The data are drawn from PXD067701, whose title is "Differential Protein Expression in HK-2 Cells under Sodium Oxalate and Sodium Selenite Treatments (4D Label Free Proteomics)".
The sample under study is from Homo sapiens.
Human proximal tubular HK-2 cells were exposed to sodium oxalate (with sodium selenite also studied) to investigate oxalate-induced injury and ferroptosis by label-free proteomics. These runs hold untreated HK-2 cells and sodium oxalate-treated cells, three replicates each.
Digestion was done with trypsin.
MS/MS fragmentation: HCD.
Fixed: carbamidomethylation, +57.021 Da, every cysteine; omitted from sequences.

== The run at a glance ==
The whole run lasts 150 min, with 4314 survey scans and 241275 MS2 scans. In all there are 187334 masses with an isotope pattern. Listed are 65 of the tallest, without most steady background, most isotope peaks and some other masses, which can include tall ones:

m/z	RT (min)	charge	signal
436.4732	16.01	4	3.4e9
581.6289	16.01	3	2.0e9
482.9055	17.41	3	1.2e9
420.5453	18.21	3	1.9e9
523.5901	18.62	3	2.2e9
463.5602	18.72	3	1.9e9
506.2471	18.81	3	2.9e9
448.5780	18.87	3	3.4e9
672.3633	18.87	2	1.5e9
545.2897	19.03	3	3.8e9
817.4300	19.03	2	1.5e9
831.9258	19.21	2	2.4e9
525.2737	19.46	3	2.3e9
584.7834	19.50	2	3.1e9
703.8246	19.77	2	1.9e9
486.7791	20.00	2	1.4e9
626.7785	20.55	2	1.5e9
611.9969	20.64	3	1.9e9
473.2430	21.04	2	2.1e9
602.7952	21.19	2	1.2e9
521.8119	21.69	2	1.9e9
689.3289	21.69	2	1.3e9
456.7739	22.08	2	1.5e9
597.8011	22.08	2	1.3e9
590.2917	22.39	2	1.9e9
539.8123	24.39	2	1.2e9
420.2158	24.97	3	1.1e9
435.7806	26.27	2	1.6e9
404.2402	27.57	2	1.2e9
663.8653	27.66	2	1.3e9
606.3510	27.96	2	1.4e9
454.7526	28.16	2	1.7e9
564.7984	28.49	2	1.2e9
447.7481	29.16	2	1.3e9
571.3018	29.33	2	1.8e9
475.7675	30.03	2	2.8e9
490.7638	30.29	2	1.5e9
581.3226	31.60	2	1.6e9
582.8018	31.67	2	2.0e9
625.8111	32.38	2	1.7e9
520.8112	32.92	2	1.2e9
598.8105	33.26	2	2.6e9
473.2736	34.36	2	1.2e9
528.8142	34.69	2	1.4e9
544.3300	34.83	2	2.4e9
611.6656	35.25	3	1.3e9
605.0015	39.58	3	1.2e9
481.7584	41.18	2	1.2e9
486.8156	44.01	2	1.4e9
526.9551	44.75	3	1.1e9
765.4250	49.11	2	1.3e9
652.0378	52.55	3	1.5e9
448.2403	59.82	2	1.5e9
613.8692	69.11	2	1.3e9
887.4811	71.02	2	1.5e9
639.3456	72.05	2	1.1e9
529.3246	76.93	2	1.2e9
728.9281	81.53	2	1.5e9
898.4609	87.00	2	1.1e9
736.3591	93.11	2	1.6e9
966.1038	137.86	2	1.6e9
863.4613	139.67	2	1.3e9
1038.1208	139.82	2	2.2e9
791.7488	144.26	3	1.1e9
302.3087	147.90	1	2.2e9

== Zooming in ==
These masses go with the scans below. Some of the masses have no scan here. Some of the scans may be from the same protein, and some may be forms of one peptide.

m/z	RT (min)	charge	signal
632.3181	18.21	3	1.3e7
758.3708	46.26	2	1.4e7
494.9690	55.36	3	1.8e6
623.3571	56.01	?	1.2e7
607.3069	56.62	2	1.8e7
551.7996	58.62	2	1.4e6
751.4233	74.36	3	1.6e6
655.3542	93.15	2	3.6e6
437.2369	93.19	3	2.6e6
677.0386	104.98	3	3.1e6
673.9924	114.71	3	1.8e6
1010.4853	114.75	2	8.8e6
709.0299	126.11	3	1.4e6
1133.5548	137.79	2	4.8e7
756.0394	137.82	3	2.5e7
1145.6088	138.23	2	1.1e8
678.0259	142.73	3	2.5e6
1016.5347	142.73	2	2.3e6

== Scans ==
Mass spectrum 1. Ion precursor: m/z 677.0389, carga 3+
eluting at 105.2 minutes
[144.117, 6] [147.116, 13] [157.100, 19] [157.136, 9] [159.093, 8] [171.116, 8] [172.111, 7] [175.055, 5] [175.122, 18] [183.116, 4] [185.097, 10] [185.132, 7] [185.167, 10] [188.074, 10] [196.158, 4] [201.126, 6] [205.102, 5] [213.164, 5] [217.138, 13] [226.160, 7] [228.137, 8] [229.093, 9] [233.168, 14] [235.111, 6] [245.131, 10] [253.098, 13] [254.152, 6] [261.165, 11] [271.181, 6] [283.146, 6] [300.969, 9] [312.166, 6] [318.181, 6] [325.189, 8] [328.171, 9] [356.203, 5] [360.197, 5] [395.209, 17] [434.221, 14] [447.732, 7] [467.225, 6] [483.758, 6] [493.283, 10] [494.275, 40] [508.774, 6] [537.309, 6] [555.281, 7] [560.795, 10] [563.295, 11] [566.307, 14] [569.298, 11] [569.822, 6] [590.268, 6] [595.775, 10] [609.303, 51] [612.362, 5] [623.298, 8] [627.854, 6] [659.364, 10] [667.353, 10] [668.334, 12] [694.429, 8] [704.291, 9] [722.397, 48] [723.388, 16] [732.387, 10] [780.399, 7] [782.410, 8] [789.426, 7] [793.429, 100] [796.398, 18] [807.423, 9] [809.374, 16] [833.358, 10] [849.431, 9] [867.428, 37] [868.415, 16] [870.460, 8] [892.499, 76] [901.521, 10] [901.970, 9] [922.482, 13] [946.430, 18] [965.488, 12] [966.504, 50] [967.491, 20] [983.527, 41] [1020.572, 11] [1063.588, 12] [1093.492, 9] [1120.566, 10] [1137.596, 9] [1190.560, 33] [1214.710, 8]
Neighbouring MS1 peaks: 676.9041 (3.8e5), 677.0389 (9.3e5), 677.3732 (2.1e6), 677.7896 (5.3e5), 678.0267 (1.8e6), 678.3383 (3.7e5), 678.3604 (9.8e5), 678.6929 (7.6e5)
Peptide matches: {"SPPGQVTEAVK[Carbamyl]VAIDVGYR": "very likely, 90%"}
Labelled peaks: {"y7": 793.429, "y8": 892.499, "y5": 609.303, "b10": 966.504, "y6": 722.397, "y4": 494.275, "b9": 867.428, "a2": 157.100, "y1": 175.122, "b8": 796.398, "y3": 395.209, "y13-18(2+)": 723.388, "b6": 566.307, "y9": 1063.588, "b11(2+)": 569.298, "b11-17": 1120.566, "b11-17(2+)": 560.795, "b7": 667.353, "b2": 185.097, "y13(2+)": 732.387, "b11": 1137.596, "b9-18": 849.431, "int. AI-28": 157.136, "int. AV": 171.116, "int. QV": 228.137, "int. AI": 185.132, "int. VK[Carbamyl]": 271.181, "int. VT": 201.126, "a3": 254.152, "b5": 467.225, "int. VT-18": 183.116}

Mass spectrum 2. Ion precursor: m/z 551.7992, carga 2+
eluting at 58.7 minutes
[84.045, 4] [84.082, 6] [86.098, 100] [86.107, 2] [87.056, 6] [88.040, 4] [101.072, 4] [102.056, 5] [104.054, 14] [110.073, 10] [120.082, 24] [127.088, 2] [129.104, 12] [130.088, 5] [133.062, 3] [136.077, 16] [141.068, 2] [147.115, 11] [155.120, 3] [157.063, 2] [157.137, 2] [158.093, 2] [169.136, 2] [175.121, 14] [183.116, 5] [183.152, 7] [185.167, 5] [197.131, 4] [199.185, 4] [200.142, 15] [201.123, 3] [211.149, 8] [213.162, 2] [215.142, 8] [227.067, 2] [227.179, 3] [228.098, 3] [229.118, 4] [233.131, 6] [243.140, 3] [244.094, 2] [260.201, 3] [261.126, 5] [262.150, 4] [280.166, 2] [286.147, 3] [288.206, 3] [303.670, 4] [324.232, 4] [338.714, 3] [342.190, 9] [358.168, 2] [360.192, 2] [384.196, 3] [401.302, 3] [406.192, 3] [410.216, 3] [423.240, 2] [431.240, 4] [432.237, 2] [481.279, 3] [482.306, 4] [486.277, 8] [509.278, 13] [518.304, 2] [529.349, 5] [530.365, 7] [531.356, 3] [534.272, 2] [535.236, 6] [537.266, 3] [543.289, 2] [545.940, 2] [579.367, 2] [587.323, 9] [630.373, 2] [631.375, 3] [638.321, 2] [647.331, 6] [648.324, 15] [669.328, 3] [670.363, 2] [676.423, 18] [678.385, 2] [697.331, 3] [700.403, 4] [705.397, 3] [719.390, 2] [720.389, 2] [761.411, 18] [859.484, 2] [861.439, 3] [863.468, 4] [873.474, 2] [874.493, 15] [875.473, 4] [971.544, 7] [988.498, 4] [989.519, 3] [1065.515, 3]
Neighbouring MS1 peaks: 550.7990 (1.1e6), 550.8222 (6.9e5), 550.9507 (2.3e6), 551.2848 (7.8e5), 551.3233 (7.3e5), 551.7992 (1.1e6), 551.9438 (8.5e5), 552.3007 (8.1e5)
Peptide matches: {"MPLLLECAR": "near certain, 99%"}
Labelled peaks: {"L/I immonium": 86.098, "y6": 761.411, "y5": 648.324, "y7": 874.493, "M immonium": 104.054, "y1": 175.121, "b3": 342.190, "y8(2+)": 486.277, "y8": 971.544, "y4": 535.236, "E immonium": 102.056, "E-18 immonium": 84.045, "int. PLL": 324.232, "y3": 406.192, "y1-17": 158.093, "precursor-17(2+)": 543.289}

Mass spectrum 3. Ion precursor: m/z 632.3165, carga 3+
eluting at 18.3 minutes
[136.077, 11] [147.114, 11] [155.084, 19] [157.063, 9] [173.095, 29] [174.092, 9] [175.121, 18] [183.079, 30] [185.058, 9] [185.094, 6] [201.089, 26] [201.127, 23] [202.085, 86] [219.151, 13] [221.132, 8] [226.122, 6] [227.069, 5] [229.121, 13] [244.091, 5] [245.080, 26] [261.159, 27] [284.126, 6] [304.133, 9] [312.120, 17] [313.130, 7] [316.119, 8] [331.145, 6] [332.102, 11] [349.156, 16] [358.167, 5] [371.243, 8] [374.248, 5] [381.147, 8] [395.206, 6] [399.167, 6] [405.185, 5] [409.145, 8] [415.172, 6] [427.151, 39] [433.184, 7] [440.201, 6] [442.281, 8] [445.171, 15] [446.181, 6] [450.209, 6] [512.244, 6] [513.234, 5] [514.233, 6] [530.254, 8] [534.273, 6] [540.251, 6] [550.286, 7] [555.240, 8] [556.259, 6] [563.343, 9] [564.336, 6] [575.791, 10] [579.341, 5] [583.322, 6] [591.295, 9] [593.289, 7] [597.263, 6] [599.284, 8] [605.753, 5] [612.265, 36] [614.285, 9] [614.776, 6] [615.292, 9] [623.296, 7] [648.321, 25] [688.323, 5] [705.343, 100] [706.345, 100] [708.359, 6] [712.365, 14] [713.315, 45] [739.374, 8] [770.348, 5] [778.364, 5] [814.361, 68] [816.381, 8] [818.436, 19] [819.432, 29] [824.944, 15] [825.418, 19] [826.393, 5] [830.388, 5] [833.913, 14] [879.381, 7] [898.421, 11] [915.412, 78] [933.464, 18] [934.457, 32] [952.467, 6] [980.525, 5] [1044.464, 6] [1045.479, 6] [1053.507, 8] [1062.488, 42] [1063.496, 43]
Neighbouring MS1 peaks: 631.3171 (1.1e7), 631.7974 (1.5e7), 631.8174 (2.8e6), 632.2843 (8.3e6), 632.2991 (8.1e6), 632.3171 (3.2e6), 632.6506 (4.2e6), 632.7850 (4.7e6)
Peptide matches: {"VENEAEKDLQCHAPVR": "very likely, 90%"}
Labelled peaks: {"b8": 915.412, "a2": 201.127, "y1": 175.121, "y12(2+)": 712.365, "y14(2+)": 833.913, "b2": 229.121, "y15(2+)": 898.421, "y3": 371.243, "y4": 442.281, "y6": 739.374, "y5": 579.341, "y8": 980.525}

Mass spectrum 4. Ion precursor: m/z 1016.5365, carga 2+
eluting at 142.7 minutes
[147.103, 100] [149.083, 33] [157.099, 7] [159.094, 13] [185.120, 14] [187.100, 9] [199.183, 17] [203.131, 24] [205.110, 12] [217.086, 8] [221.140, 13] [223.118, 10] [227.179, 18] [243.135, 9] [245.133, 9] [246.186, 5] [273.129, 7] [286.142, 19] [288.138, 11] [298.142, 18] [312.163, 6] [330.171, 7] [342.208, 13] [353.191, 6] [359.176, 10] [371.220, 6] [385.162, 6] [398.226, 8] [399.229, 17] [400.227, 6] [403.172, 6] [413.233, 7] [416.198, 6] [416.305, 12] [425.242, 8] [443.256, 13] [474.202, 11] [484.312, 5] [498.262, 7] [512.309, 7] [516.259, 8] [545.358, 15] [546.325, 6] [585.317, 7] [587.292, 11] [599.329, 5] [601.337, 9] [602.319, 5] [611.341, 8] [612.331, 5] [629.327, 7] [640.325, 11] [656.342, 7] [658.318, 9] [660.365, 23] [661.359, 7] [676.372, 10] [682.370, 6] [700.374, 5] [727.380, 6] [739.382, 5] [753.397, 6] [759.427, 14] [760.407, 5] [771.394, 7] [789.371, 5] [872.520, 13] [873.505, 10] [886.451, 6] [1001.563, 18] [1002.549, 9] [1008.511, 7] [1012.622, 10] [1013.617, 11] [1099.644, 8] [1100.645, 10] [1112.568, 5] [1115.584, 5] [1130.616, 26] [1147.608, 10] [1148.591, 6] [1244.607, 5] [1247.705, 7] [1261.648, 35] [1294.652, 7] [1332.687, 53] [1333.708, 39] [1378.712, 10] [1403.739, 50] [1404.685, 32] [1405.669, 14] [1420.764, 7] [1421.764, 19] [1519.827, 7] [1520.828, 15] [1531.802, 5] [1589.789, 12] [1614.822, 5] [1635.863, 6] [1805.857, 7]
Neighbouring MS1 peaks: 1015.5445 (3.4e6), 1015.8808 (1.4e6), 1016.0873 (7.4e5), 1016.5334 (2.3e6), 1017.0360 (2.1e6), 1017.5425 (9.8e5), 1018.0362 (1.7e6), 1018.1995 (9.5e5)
Peptide matches: {"ILDTWAAMEELVDEGLVK": "near certain, 99%"}
Labelled peaks: {"y12": 1332.687, "y13": 1403.739, "y11": 1261.648, "y10": 1130.616, "y6": 660.365, "y9": 1001.563, "b2": 227.179, "a2": 199.183, "int. EGLV": 399.229, "y7": 759.427, "b4": 443.256, "W immonium": 159.094, "y8": 872.520, "b3": 342.208, "y14": 1589.789, "int. DTWA": 474.202, "int. TWA": 359.176, "a5": 601.337, "y12-17(2+)": 658.318, "b4-18": 425.242, "b7": 771.394, "int. LDT": 330.171, "y16": 1805.857, "b5": 629.327, "b7-18": 753.397, "int. AAME": 403.172, "b6-18": 682.370, "y2": 246.186, "y10-18": 1112.568, "b6": 700.374, "y11-17": 1244.607}

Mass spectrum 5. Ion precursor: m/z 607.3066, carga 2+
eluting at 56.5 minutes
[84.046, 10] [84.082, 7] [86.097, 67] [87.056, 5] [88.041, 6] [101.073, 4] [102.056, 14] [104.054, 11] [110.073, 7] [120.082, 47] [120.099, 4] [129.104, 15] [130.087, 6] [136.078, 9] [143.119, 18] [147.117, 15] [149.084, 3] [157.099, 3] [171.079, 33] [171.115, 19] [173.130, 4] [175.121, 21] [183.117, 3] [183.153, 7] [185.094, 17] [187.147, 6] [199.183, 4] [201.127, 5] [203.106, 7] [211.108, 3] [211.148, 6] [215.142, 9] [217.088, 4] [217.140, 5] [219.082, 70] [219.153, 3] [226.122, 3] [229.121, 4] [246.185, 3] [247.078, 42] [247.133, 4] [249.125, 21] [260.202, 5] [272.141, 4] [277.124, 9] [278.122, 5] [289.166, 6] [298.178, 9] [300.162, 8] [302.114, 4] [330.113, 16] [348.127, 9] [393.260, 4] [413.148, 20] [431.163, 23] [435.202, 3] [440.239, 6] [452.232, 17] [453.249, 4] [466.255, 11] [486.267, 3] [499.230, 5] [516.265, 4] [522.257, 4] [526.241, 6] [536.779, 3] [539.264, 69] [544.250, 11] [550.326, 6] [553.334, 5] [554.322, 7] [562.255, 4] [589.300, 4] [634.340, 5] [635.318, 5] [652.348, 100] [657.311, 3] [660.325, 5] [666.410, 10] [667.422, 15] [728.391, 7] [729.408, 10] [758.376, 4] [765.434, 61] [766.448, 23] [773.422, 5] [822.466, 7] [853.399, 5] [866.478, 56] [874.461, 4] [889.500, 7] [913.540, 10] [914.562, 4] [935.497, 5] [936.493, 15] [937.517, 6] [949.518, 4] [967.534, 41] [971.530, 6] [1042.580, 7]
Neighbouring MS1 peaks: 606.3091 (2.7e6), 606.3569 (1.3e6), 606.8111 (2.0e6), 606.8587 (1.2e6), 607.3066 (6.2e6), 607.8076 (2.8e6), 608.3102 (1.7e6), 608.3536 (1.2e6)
Peptide matches: {"DMTTLLSYNR": "near certain, 99%"}
Labelled peaks: {"y5": 652.348, "a2": 219.082, "y4": 539.264, "L/I immonium": 86.097, "y6": 765.434, "y7": 866.478, "b2": 247.078, "y8": 967.534, "b4-18": 431.163, "y1": 175.121, "y3": 452.232, "int. TT-18": 185.094, "b3-18": 330.113, "b5-18": 544.250, "M immonium": 104.054, "Y immonium": 136.078, "int. TL": 215.142, "b3": 348.127, "int. TT": 203.106, "a1": 88.041, "int. TL-28": 187.147, "y2": 289.166, "int. LS": 201.127, "y5-18": 634.340, "N immonium": 87.056, "y5-17": 635.318, "y2-17": 272.141, "int. LS-28": 173.130, "y8-18": 949.518, "y3-17": 435.202}

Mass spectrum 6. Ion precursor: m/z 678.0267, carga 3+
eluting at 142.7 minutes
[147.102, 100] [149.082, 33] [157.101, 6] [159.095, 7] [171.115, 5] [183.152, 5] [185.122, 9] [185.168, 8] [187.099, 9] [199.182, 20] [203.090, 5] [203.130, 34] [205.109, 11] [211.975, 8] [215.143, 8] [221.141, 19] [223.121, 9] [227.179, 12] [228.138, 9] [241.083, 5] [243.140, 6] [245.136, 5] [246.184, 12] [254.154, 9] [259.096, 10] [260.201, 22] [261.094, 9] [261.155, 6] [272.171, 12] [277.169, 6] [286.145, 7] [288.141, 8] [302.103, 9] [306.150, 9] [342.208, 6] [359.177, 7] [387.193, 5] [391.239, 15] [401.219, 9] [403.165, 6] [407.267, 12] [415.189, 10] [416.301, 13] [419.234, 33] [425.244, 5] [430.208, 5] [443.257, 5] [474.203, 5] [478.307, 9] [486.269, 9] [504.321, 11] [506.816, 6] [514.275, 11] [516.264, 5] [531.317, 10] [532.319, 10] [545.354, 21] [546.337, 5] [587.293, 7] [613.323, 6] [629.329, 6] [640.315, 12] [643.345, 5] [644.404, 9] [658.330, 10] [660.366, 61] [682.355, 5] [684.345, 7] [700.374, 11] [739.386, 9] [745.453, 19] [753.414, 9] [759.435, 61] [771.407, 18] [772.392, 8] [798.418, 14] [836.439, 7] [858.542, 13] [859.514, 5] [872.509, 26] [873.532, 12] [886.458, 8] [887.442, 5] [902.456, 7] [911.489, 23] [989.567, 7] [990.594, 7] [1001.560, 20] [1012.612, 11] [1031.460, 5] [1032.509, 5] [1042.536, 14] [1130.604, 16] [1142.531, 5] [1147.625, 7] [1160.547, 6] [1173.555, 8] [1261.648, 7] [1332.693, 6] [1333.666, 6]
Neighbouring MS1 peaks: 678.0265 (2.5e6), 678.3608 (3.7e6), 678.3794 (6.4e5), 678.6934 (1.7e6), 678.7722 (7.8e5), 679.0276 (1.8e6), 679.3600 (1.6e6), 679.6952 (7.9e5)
Same neutral mass as scan 4, in a different charge state and at about the same time. Recurring here: scan 4's y2, y6, y7, y8, y9, y10, y11 and y12.
Peptide matches: {"ILDTWAAMEELVDEGLVK": "near certain, 99%"}
Labelled peaks: {"y7": 759.435, "y6": 660.366, "y8": 872.509, "y9": 1001.560, "a2": 199.182, "b7": 771.407, "y10": 1130.604, "y2": 246.184, "b2": 227.179, "b6": 700.374, "y12-17(2+)": 658.330, "int. DEGL": 415.189, "int. DEG": 302.103, "b7-18": 753.414, "W immonium": 159.095, "b8": 902.456, "int. TWA": 359.177, "y11": 1261.648, "b10": 1160.547, "b3": 342.208, "b5": 629.329, "int. DTW": 403.165, "y12": 1332.693, "b10-18": 1142.531, "b4": 443.257, "b6-18": 682.355, "y6-17": 643.345, "int. DTWA": 474.203, "b4-18": 425.244}

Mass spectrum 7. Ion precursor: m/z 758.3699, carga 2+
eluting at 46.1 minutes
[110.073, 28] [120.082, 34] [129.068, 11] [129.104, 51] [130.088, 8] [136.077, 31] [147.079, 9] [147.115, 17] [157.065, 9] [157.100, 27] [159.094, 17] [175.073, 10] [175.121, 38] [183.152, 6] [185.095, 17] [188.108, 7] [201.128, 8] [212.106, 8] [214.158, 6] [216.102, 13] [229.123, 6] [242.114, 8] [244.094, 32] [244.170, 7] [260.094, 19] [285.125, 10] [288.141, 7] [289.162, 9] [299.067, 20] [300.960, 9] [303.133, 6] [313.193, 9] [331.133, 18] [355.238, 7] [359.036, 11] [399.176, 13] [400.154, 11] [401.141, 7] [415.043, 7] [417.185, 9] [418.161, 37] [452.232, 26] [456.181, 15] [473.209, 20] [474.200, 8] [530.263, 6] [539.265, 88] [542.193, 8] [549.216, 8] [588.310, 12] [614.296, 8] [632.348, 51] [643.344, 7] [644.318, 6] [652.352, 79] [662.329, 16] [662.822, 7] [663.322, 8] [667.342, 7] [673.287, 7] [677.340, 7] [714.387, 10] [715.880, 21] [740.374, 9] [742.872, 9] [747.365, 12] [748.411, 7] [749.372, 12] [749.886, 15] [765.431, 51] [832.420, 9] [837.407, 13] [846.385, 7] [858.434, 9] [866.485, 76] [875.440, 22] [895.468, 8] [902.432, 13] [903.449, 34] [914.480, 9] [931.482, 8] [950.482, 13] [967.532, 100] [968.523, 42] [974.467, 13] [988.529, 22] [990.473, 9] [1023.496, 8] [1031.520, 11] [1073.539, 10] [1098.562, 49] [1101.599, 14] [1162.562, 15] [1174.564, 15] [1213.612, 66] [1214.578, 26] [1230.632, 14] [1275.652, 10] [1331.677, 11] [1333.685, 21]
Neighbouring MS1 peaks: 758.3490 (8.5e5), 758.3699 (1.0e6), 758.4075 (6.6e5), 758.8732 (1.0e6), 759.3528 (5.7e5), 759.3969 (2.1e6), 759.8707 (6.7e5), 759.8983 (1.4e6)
Compared with scan 5, this peptide measures about 302.13 Da heavier. The peaks in common include that scan's y1, y2, y3, y4, y5, y6, y7 and y8.
Peptide matches: {"SSQDMTTLLSYNR": "near certain, 99%"}
Labelled peaks: {"y8": 967.532, "y4": 539.265, "y5": 652.352, "y7": 866.485, "y10": 1213.612, "y6": 765.431, "y9": 1098.562, "y1": 175.121, "b4": 418.161, "Y immonium": 136.077, "y3": 452.232, "y11-18(2+)": 662.329, "precursor-18(2+)": 749.372, "b4-18": 400.154, "b3-18": 285.125, "b2": 175.073, "y2": 289.162, "a2": 147.079, "b2-18": 157.065, "y11-17(2+) isotope": 663.322, "y11-17(2+)": 662.822, "b8-18": 846.385, "y6-17": 748.411, "b4-17": 401.141, "b3": 303.133}

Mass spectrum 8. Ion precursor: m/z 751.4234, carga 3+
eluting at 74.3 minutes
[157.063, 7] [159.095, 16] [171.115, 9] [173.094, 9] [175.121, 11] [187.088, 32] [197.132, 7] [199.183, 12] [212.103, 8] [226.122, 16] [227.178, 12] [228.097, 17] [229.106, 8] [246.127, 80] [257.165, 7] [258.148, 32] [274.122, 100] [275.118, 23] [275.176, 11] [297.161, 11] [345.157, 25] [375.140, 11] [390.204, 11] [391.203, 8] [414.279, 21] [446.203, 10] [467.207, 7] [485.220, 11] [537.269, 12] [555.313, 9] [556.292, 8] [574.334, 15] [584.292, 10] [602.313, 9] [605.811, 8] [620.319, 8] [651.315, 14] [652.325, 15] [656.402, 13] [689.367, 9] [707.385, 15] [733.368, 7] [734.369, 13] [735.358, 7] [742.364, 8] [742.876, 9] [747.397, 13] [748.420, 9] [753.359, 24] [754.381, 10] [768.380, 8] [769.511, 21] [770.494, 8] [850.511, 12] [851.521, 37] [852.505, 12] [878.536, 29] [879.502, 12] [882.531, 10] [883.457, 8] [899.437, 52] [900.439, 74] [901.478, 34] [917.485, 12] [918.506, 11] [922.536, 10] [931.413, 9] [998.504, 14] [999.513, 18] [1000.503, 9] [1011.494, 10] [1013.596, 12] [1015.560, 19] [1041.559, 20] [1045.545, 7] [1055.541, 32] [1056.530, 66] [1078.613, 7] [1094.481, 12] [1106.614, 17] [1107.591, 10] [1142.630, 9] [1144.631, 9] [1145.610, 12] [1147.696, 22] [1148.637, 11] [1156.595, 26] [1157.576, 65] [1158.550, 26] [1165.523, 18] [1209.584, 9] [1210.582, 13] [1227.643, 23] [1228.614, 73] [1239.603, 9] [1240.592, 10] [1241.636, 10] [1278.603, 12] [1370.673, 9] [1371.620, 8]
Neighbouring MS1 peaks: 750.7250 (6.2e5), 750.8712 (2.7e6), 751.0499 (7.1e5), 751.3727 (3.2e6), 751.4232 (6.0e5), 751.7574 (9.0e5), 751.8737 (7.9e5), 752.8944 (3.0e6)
Peptide matches: no peptide assigned

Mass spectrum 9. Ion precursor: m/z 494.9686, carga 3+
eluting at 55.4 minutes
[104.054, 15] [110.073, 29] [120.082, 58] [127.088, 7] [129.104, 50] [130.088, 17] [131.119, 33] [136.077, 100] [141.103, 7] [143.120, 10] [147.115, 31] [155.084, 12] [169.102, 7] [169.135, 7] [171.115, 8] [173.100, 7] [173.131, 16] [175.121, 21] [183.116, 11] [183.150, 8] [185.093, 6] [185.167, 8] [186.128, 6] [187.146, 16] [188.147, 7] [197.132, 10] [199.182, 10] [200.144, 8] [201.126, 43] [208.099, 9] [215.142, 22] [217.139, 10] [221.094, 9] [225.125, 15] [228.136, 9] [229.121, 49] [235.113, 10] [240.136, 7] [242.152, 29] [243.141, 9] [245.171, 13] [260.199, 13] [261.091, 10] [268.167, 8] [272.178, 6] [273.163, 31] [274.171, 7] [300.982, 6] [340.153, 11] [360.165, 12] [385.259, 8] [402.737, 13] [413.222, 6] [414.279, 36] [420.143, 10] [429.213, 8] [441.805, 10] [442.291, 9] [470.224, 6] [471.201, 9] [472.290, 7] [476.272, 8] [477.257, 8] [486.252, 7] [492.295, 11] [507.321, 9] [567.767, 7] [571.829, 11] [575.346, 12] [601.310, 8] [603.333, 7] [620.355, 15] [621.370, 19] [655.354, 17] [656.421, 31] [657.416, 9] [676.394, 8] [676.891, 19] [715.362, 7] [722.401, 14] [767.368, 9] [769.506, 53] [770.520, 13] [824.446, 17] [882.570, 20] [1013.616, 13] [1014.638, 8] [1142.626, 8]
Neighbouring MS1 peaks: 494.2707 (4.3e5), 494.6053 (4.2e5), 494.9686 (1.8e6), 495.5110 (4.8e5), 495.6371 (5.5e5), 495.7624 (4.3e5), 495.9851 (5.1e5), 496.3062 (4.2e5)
Peptide matches: {"LQVEMILNKPGLK": "near certain, 99%"}
Labelled peaks: {"y7": 769.506, "y1-18": 129.104, "y4": 414.279, "y1": 147.115, "y6": 656.421, "b2": 242.152, "y8": 882.570, "y12-17(2+)": 676.891, "y11(2+)": 621.370, "y1-17": 130.088, "b2-17": 225.125, "M immonium": 104.054, "y2": 260.199, "y9": 1013.616, "int. VEM": 360.165, "y10(2+)": 571.829, "y8(2+)": 441.805, "y9(2+)": 507.321, "y12-18(2+)": 676.394, "int. PGL": 268.167, "y7(2+)": 385.259, "b5": 601.310, "b11-18(2+)": 603.333}

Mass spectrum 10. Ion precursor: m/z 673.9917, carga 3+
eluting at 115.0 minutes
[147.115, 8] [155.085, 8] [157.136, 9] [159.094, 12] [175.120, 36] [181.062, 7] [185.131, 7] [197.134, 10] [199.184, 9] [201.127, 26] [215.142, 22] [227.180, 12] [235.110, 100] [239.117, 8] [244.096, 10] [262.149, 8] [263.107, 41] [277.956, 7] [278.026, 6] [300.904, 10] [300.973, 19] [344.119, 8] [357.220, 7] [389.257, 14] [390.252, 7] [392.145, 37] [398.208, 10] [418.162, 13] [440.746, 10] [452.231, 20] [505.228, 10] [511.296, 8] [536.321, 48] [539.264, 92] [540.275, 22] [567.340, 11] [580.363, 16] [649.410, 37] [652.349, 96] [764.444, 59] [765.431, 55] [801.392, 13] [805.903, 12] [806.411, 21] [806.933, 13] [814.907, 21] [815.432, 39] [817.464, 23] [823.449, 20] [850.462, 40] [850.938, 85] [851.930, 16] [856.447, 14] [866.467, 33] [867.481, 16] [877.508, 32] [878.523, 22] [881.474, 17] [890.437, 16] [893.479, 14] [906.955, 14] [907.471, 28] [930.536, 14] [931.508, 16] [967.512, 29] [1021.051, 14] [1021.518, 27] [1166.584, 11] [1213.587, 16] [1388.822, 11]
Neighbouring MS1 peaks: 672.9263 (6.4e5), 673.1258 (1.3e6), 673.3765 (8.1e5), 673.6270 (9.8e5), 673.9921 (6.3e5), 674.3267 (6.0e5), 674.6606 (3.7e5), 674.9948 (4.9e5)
Relative to scan 7, this peptide measures about 504.23 Da heavier. Shared peaks include scan 7's y1, y3, y4, y5, y6, y7, y8 and y10.
Peptide matches: {"DFELSSQDMTTLLSYNR": "near certain, 99%"}
Labelled peaks: {"a2": 235.110, "y5": 652.349, "y4": 539.264, "y6": 765.431, "b2": 263.107, "b3": 392.145, "y1": 175.120, "y7": 866.467, "y8": 967.512, "y14(2+)": 814.907, "y14-18(2+) isotope": 806.411, "y3": 452.231, "y10": 1213.587, "int. SSQD": 418.162, "y14-18(2+)": 805.903, "b4": 505.228}

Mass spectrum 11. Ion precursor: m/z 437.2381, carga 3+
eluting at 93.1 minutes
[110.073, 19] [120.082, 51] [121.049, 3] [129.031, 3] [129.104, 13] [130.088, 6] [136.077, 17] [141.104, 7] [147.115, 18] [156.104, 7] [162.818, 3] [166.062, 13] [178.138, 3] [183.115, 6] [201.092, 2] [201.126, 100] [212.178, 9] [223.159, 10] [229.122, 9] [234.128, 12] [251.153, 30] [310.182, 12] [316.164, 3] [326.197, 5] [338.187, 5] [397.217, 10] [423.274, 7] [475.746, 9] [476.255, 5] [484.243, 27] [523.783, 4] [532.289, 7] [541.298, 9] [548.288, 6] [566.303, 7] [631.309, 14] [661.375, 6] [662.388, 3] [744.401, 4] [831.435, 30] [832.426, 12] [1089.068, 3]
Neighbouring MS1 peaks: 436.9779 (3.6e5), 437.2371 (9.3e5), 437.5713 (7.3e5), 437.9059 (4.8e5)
Peptide matches: {"DILHSIFSSYK": "near certain, 99%"}
Labelled peaks: {"a2": 201.126, "F immonium": 120.082, "int. LH": 251.153, "y7": 831.435, "y4": 484.243, "H immonium": 110.073, "y1": 147.115, "Y immonium": 136.077, "y5": 631.309, "y1-18": 129.104, "y2": 310.182, "int. LH-28": 223.159, "y3": 397.217, "b2": 229.122, "y9(2+)": 541.298, "y8-18(2+)": 475.746, "y9-18(2+)": 532.289, "b5": 566.303, "b5-18": 548.288, "b6-18": 661.375, "y1-17": 130.088, "int. LHS": 338.187, "y6": 744.401, "y5(2+)": 316.164}

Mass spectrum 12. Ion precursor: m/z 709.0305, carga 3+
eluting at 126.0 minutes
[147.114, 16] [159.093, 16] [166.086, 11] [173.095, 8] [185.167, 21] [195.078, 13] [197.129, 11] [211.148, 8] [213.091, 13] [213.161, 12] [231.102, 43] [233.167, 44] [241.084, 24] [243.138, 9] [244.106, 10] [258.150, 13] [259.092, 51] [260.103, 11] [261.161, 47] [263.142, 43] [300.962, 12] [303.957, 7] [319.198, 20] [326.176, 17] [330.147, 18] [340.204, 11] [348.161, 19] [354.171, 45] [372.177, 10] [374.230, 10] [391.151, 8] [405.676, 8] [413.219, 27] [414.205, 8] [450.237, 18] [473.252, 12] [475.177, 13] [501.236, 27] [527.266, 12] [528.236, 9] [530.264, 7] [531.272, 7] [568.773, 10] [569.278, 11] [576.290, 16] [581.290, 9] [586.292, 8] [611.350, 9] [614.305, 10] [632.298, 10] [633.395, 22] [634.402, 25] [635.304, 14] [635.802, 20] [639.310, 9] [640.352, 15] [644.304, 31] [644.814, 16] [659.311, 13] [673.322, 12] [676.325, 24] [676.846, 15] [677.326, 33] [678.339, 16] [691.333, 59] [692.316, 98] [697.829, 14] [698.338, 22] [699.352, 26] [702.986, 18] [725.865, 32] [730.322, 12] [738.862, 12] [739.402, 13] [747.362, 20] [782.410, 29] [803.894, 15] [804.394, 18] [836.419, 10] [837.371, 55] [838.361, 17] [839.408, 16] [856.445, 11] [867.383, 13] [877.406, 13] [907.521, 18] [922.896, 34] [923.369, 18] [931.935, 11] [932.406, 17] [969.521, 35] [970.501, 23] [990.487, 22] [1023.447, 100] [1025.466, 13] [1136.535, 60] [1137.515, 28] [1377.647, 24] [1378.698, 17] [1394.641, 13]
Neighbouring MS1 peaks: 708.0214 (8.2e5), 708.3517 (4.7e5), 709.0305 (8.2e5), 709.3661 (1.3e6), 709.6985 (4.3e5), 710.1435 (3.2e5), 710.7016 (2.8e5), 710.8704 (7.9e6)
Peptide matches: {"EELFIVSK[Carbamyl]LWCTYHEK": "very likely, 90%"}
Labelled peaks: {"y7": 1023.447, "y8": 1136.535, "y6": 837.371, "b2": 259.092, "b3-18": 354.171, "a2": 231.102, "y5": 677.326, "b4-18": 501.236, "y3": 413.219, "b2-18": 241.084, "y10-17": 1377.647, "y11(2+)": 747.362, "y12(2+) isotope": 804.394, "W immonium": 159.093, "y1": 147.114, "y12(2+)": 803.894, "y10(2+)": 697.829, "y2-18": 258.150, "y10": 1394.641, "y5-18": 659.311, "y11-17(2+)": 738.862, "y8(2+) isotope": 569.278, "b3": 372.177, "y8(2+)": 568.773}

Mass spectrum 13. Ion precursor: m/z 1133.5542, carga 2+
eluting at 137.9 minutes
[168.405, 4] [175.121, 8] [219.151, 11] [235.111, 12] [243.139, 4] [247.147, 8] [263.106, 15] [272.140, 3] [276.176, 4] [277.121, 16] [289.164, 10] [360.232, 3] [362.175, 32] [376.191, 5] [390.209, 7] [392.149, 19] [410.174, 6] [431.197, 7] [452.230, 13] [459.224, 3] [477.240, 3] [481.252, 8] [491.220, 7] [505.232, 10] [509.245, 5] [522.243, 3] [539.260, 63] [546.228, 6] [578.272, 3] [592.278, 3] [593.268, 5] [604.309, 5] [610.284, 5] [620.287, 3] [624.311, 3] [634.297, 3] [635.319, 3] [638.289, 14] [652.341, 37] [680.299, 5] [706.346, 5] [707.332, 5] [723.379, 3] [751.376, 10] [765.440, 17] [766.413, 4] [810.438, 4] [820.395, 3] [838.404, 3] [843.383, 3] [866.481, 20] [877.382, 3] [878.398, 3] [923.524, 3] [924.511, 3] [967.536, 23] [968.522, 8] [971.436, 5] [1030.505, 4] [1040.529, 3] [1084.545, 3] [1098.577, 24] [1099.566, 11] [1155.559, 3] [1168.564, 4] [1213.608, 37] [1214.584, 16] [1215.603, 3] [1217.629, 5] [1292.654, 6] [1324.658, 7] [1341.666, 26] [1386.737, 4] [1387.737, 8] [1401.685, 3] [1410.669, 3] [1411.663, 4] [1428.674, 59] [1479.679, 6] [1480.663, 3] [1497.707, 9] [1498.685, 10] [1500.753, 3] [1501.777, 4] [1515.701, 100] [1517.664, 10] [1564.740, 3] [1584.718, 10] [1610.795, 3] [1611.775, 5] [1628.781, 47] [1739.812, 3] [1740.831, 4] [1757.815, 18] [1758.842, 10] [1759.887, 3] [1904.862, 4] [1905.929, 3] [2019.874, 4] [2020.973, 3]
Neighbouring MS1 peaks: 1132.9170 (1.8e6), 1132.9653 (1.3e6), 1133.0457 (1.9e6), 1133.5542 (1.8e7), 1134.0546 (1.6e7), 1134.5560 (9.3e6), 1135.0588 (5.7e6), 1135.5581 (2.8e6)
Against scan 10, this peptide measures about 246.14 Da heavier. Shared peaks include scan 10's y1, y3, y4, y5, y6, y7 and y10. Moved by the same mass: scan 10's b2 to 509.245 (b4 here), b3 to 638.289 (b5 here), b4 to 751.376 (b6 here).
Peptide matches: {"VFDFELSSQDMTTLLSYNR": "near certain, 99%"}
Labelled peaks: {"y13": 1515.701, "y4": 539.260, "y12": 1428.674, "y14": 1628.781, "y5": 652.341, "y10": 1213.608, "b3": 362.175, "y11": 1341.666, "y9": 1098.577, "y8": 967.536, "y7": 866.481, "int. DFE": 392.149, "y6": 765.440, "int. FE": 277.121, "int. FD": 263.106, "b5": 638.289, "y3": 452.230, "int. FD-28": 235.111, "a2": 219.151, "y2": 289.164, "b6": 751.376, "int. DFEL": 505.232, "y13-17": 1498.685, "y13-18": 1497.707, "y1": 175.121, "b2": 247.147, "a4": 481.252, "int. FEL": 390.209, "y11-17": 1324.658, "int. FDF": 410.174, "y14-17": 1611.775, "b4": 509.245, "y12-17(2+)": 706.346, "y15-17": 1740.831, "y12-17": 1411.663, "int. FELS": 477.240, "b7": 838.404, "a6": 723.379, "y5-17": 635.319, "b7-18": 820.395, "y15-18": 1739.812, "y4-17": 522.243, "y12-18": 1410.669, "y2-17": 272.140, "b5-18": 620.287, "y14-18": 1610.795}

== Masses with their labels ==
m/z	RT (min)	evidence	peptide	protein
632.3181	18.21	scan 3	VENEAEKDLQCHAPVR	BRD7
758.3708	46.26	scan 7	SSQDMTTLLSYNR	AKR1B1
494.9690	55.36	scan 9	LQVEMILNKPGLK	AKR1B1
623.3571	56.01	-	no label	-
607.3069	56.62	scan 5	DMTTLLSYNR	AKR1B1
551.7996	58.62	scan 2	MPLLLECAR	IPO5
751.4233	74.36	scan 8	no label	-
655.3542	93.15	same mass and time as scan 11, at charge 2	DILHSIFSSYK	IPO5
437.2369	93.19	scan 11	DILHSIFSSYK	IPO5
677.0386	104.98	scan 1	SPPGQVTEAVK[Carbamyl]VAIDVGYR	AKR1B1
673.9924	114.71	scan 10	DFELSSQDMTTLLSYNR	AKR1B1
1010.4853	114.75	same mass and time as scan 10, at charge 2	DFELSSQDMTTLLSYNR	AKR1B1
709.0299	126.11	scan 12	EELFIVSK[Carbamyl]LWCTYHEK	AKR1B1
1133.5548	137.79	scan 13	VFDFELSSQDMTTLLSYNR	AKR1B1
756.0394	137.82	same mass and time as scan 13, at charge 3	VFDFELSSQDMTTLLSYNR	AKR1B1
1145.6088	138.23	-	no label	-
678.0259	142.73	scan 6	ILDTWAAMEELVDEGLVK	AKR1B1
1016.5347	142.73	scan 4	ILDTWAAMEELVDEGLVK	AKR1B1

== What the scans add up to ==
- Scans 1, 4, 5, 6, 7, 9, 10, 12 and 13: 8 peptides of Aldo-keto reductase family 1 member B1 (AKR1B1, P15121). These scans cover residues 23-41, 71-86, 138-155, 165-177 and 276-294 of its 316 residues.
- Scans 2 and 11: 2 peptides of Importin-5 (IPO5, O00410). These scans cover residues 727-735 and 844-854 of its 1097 residues.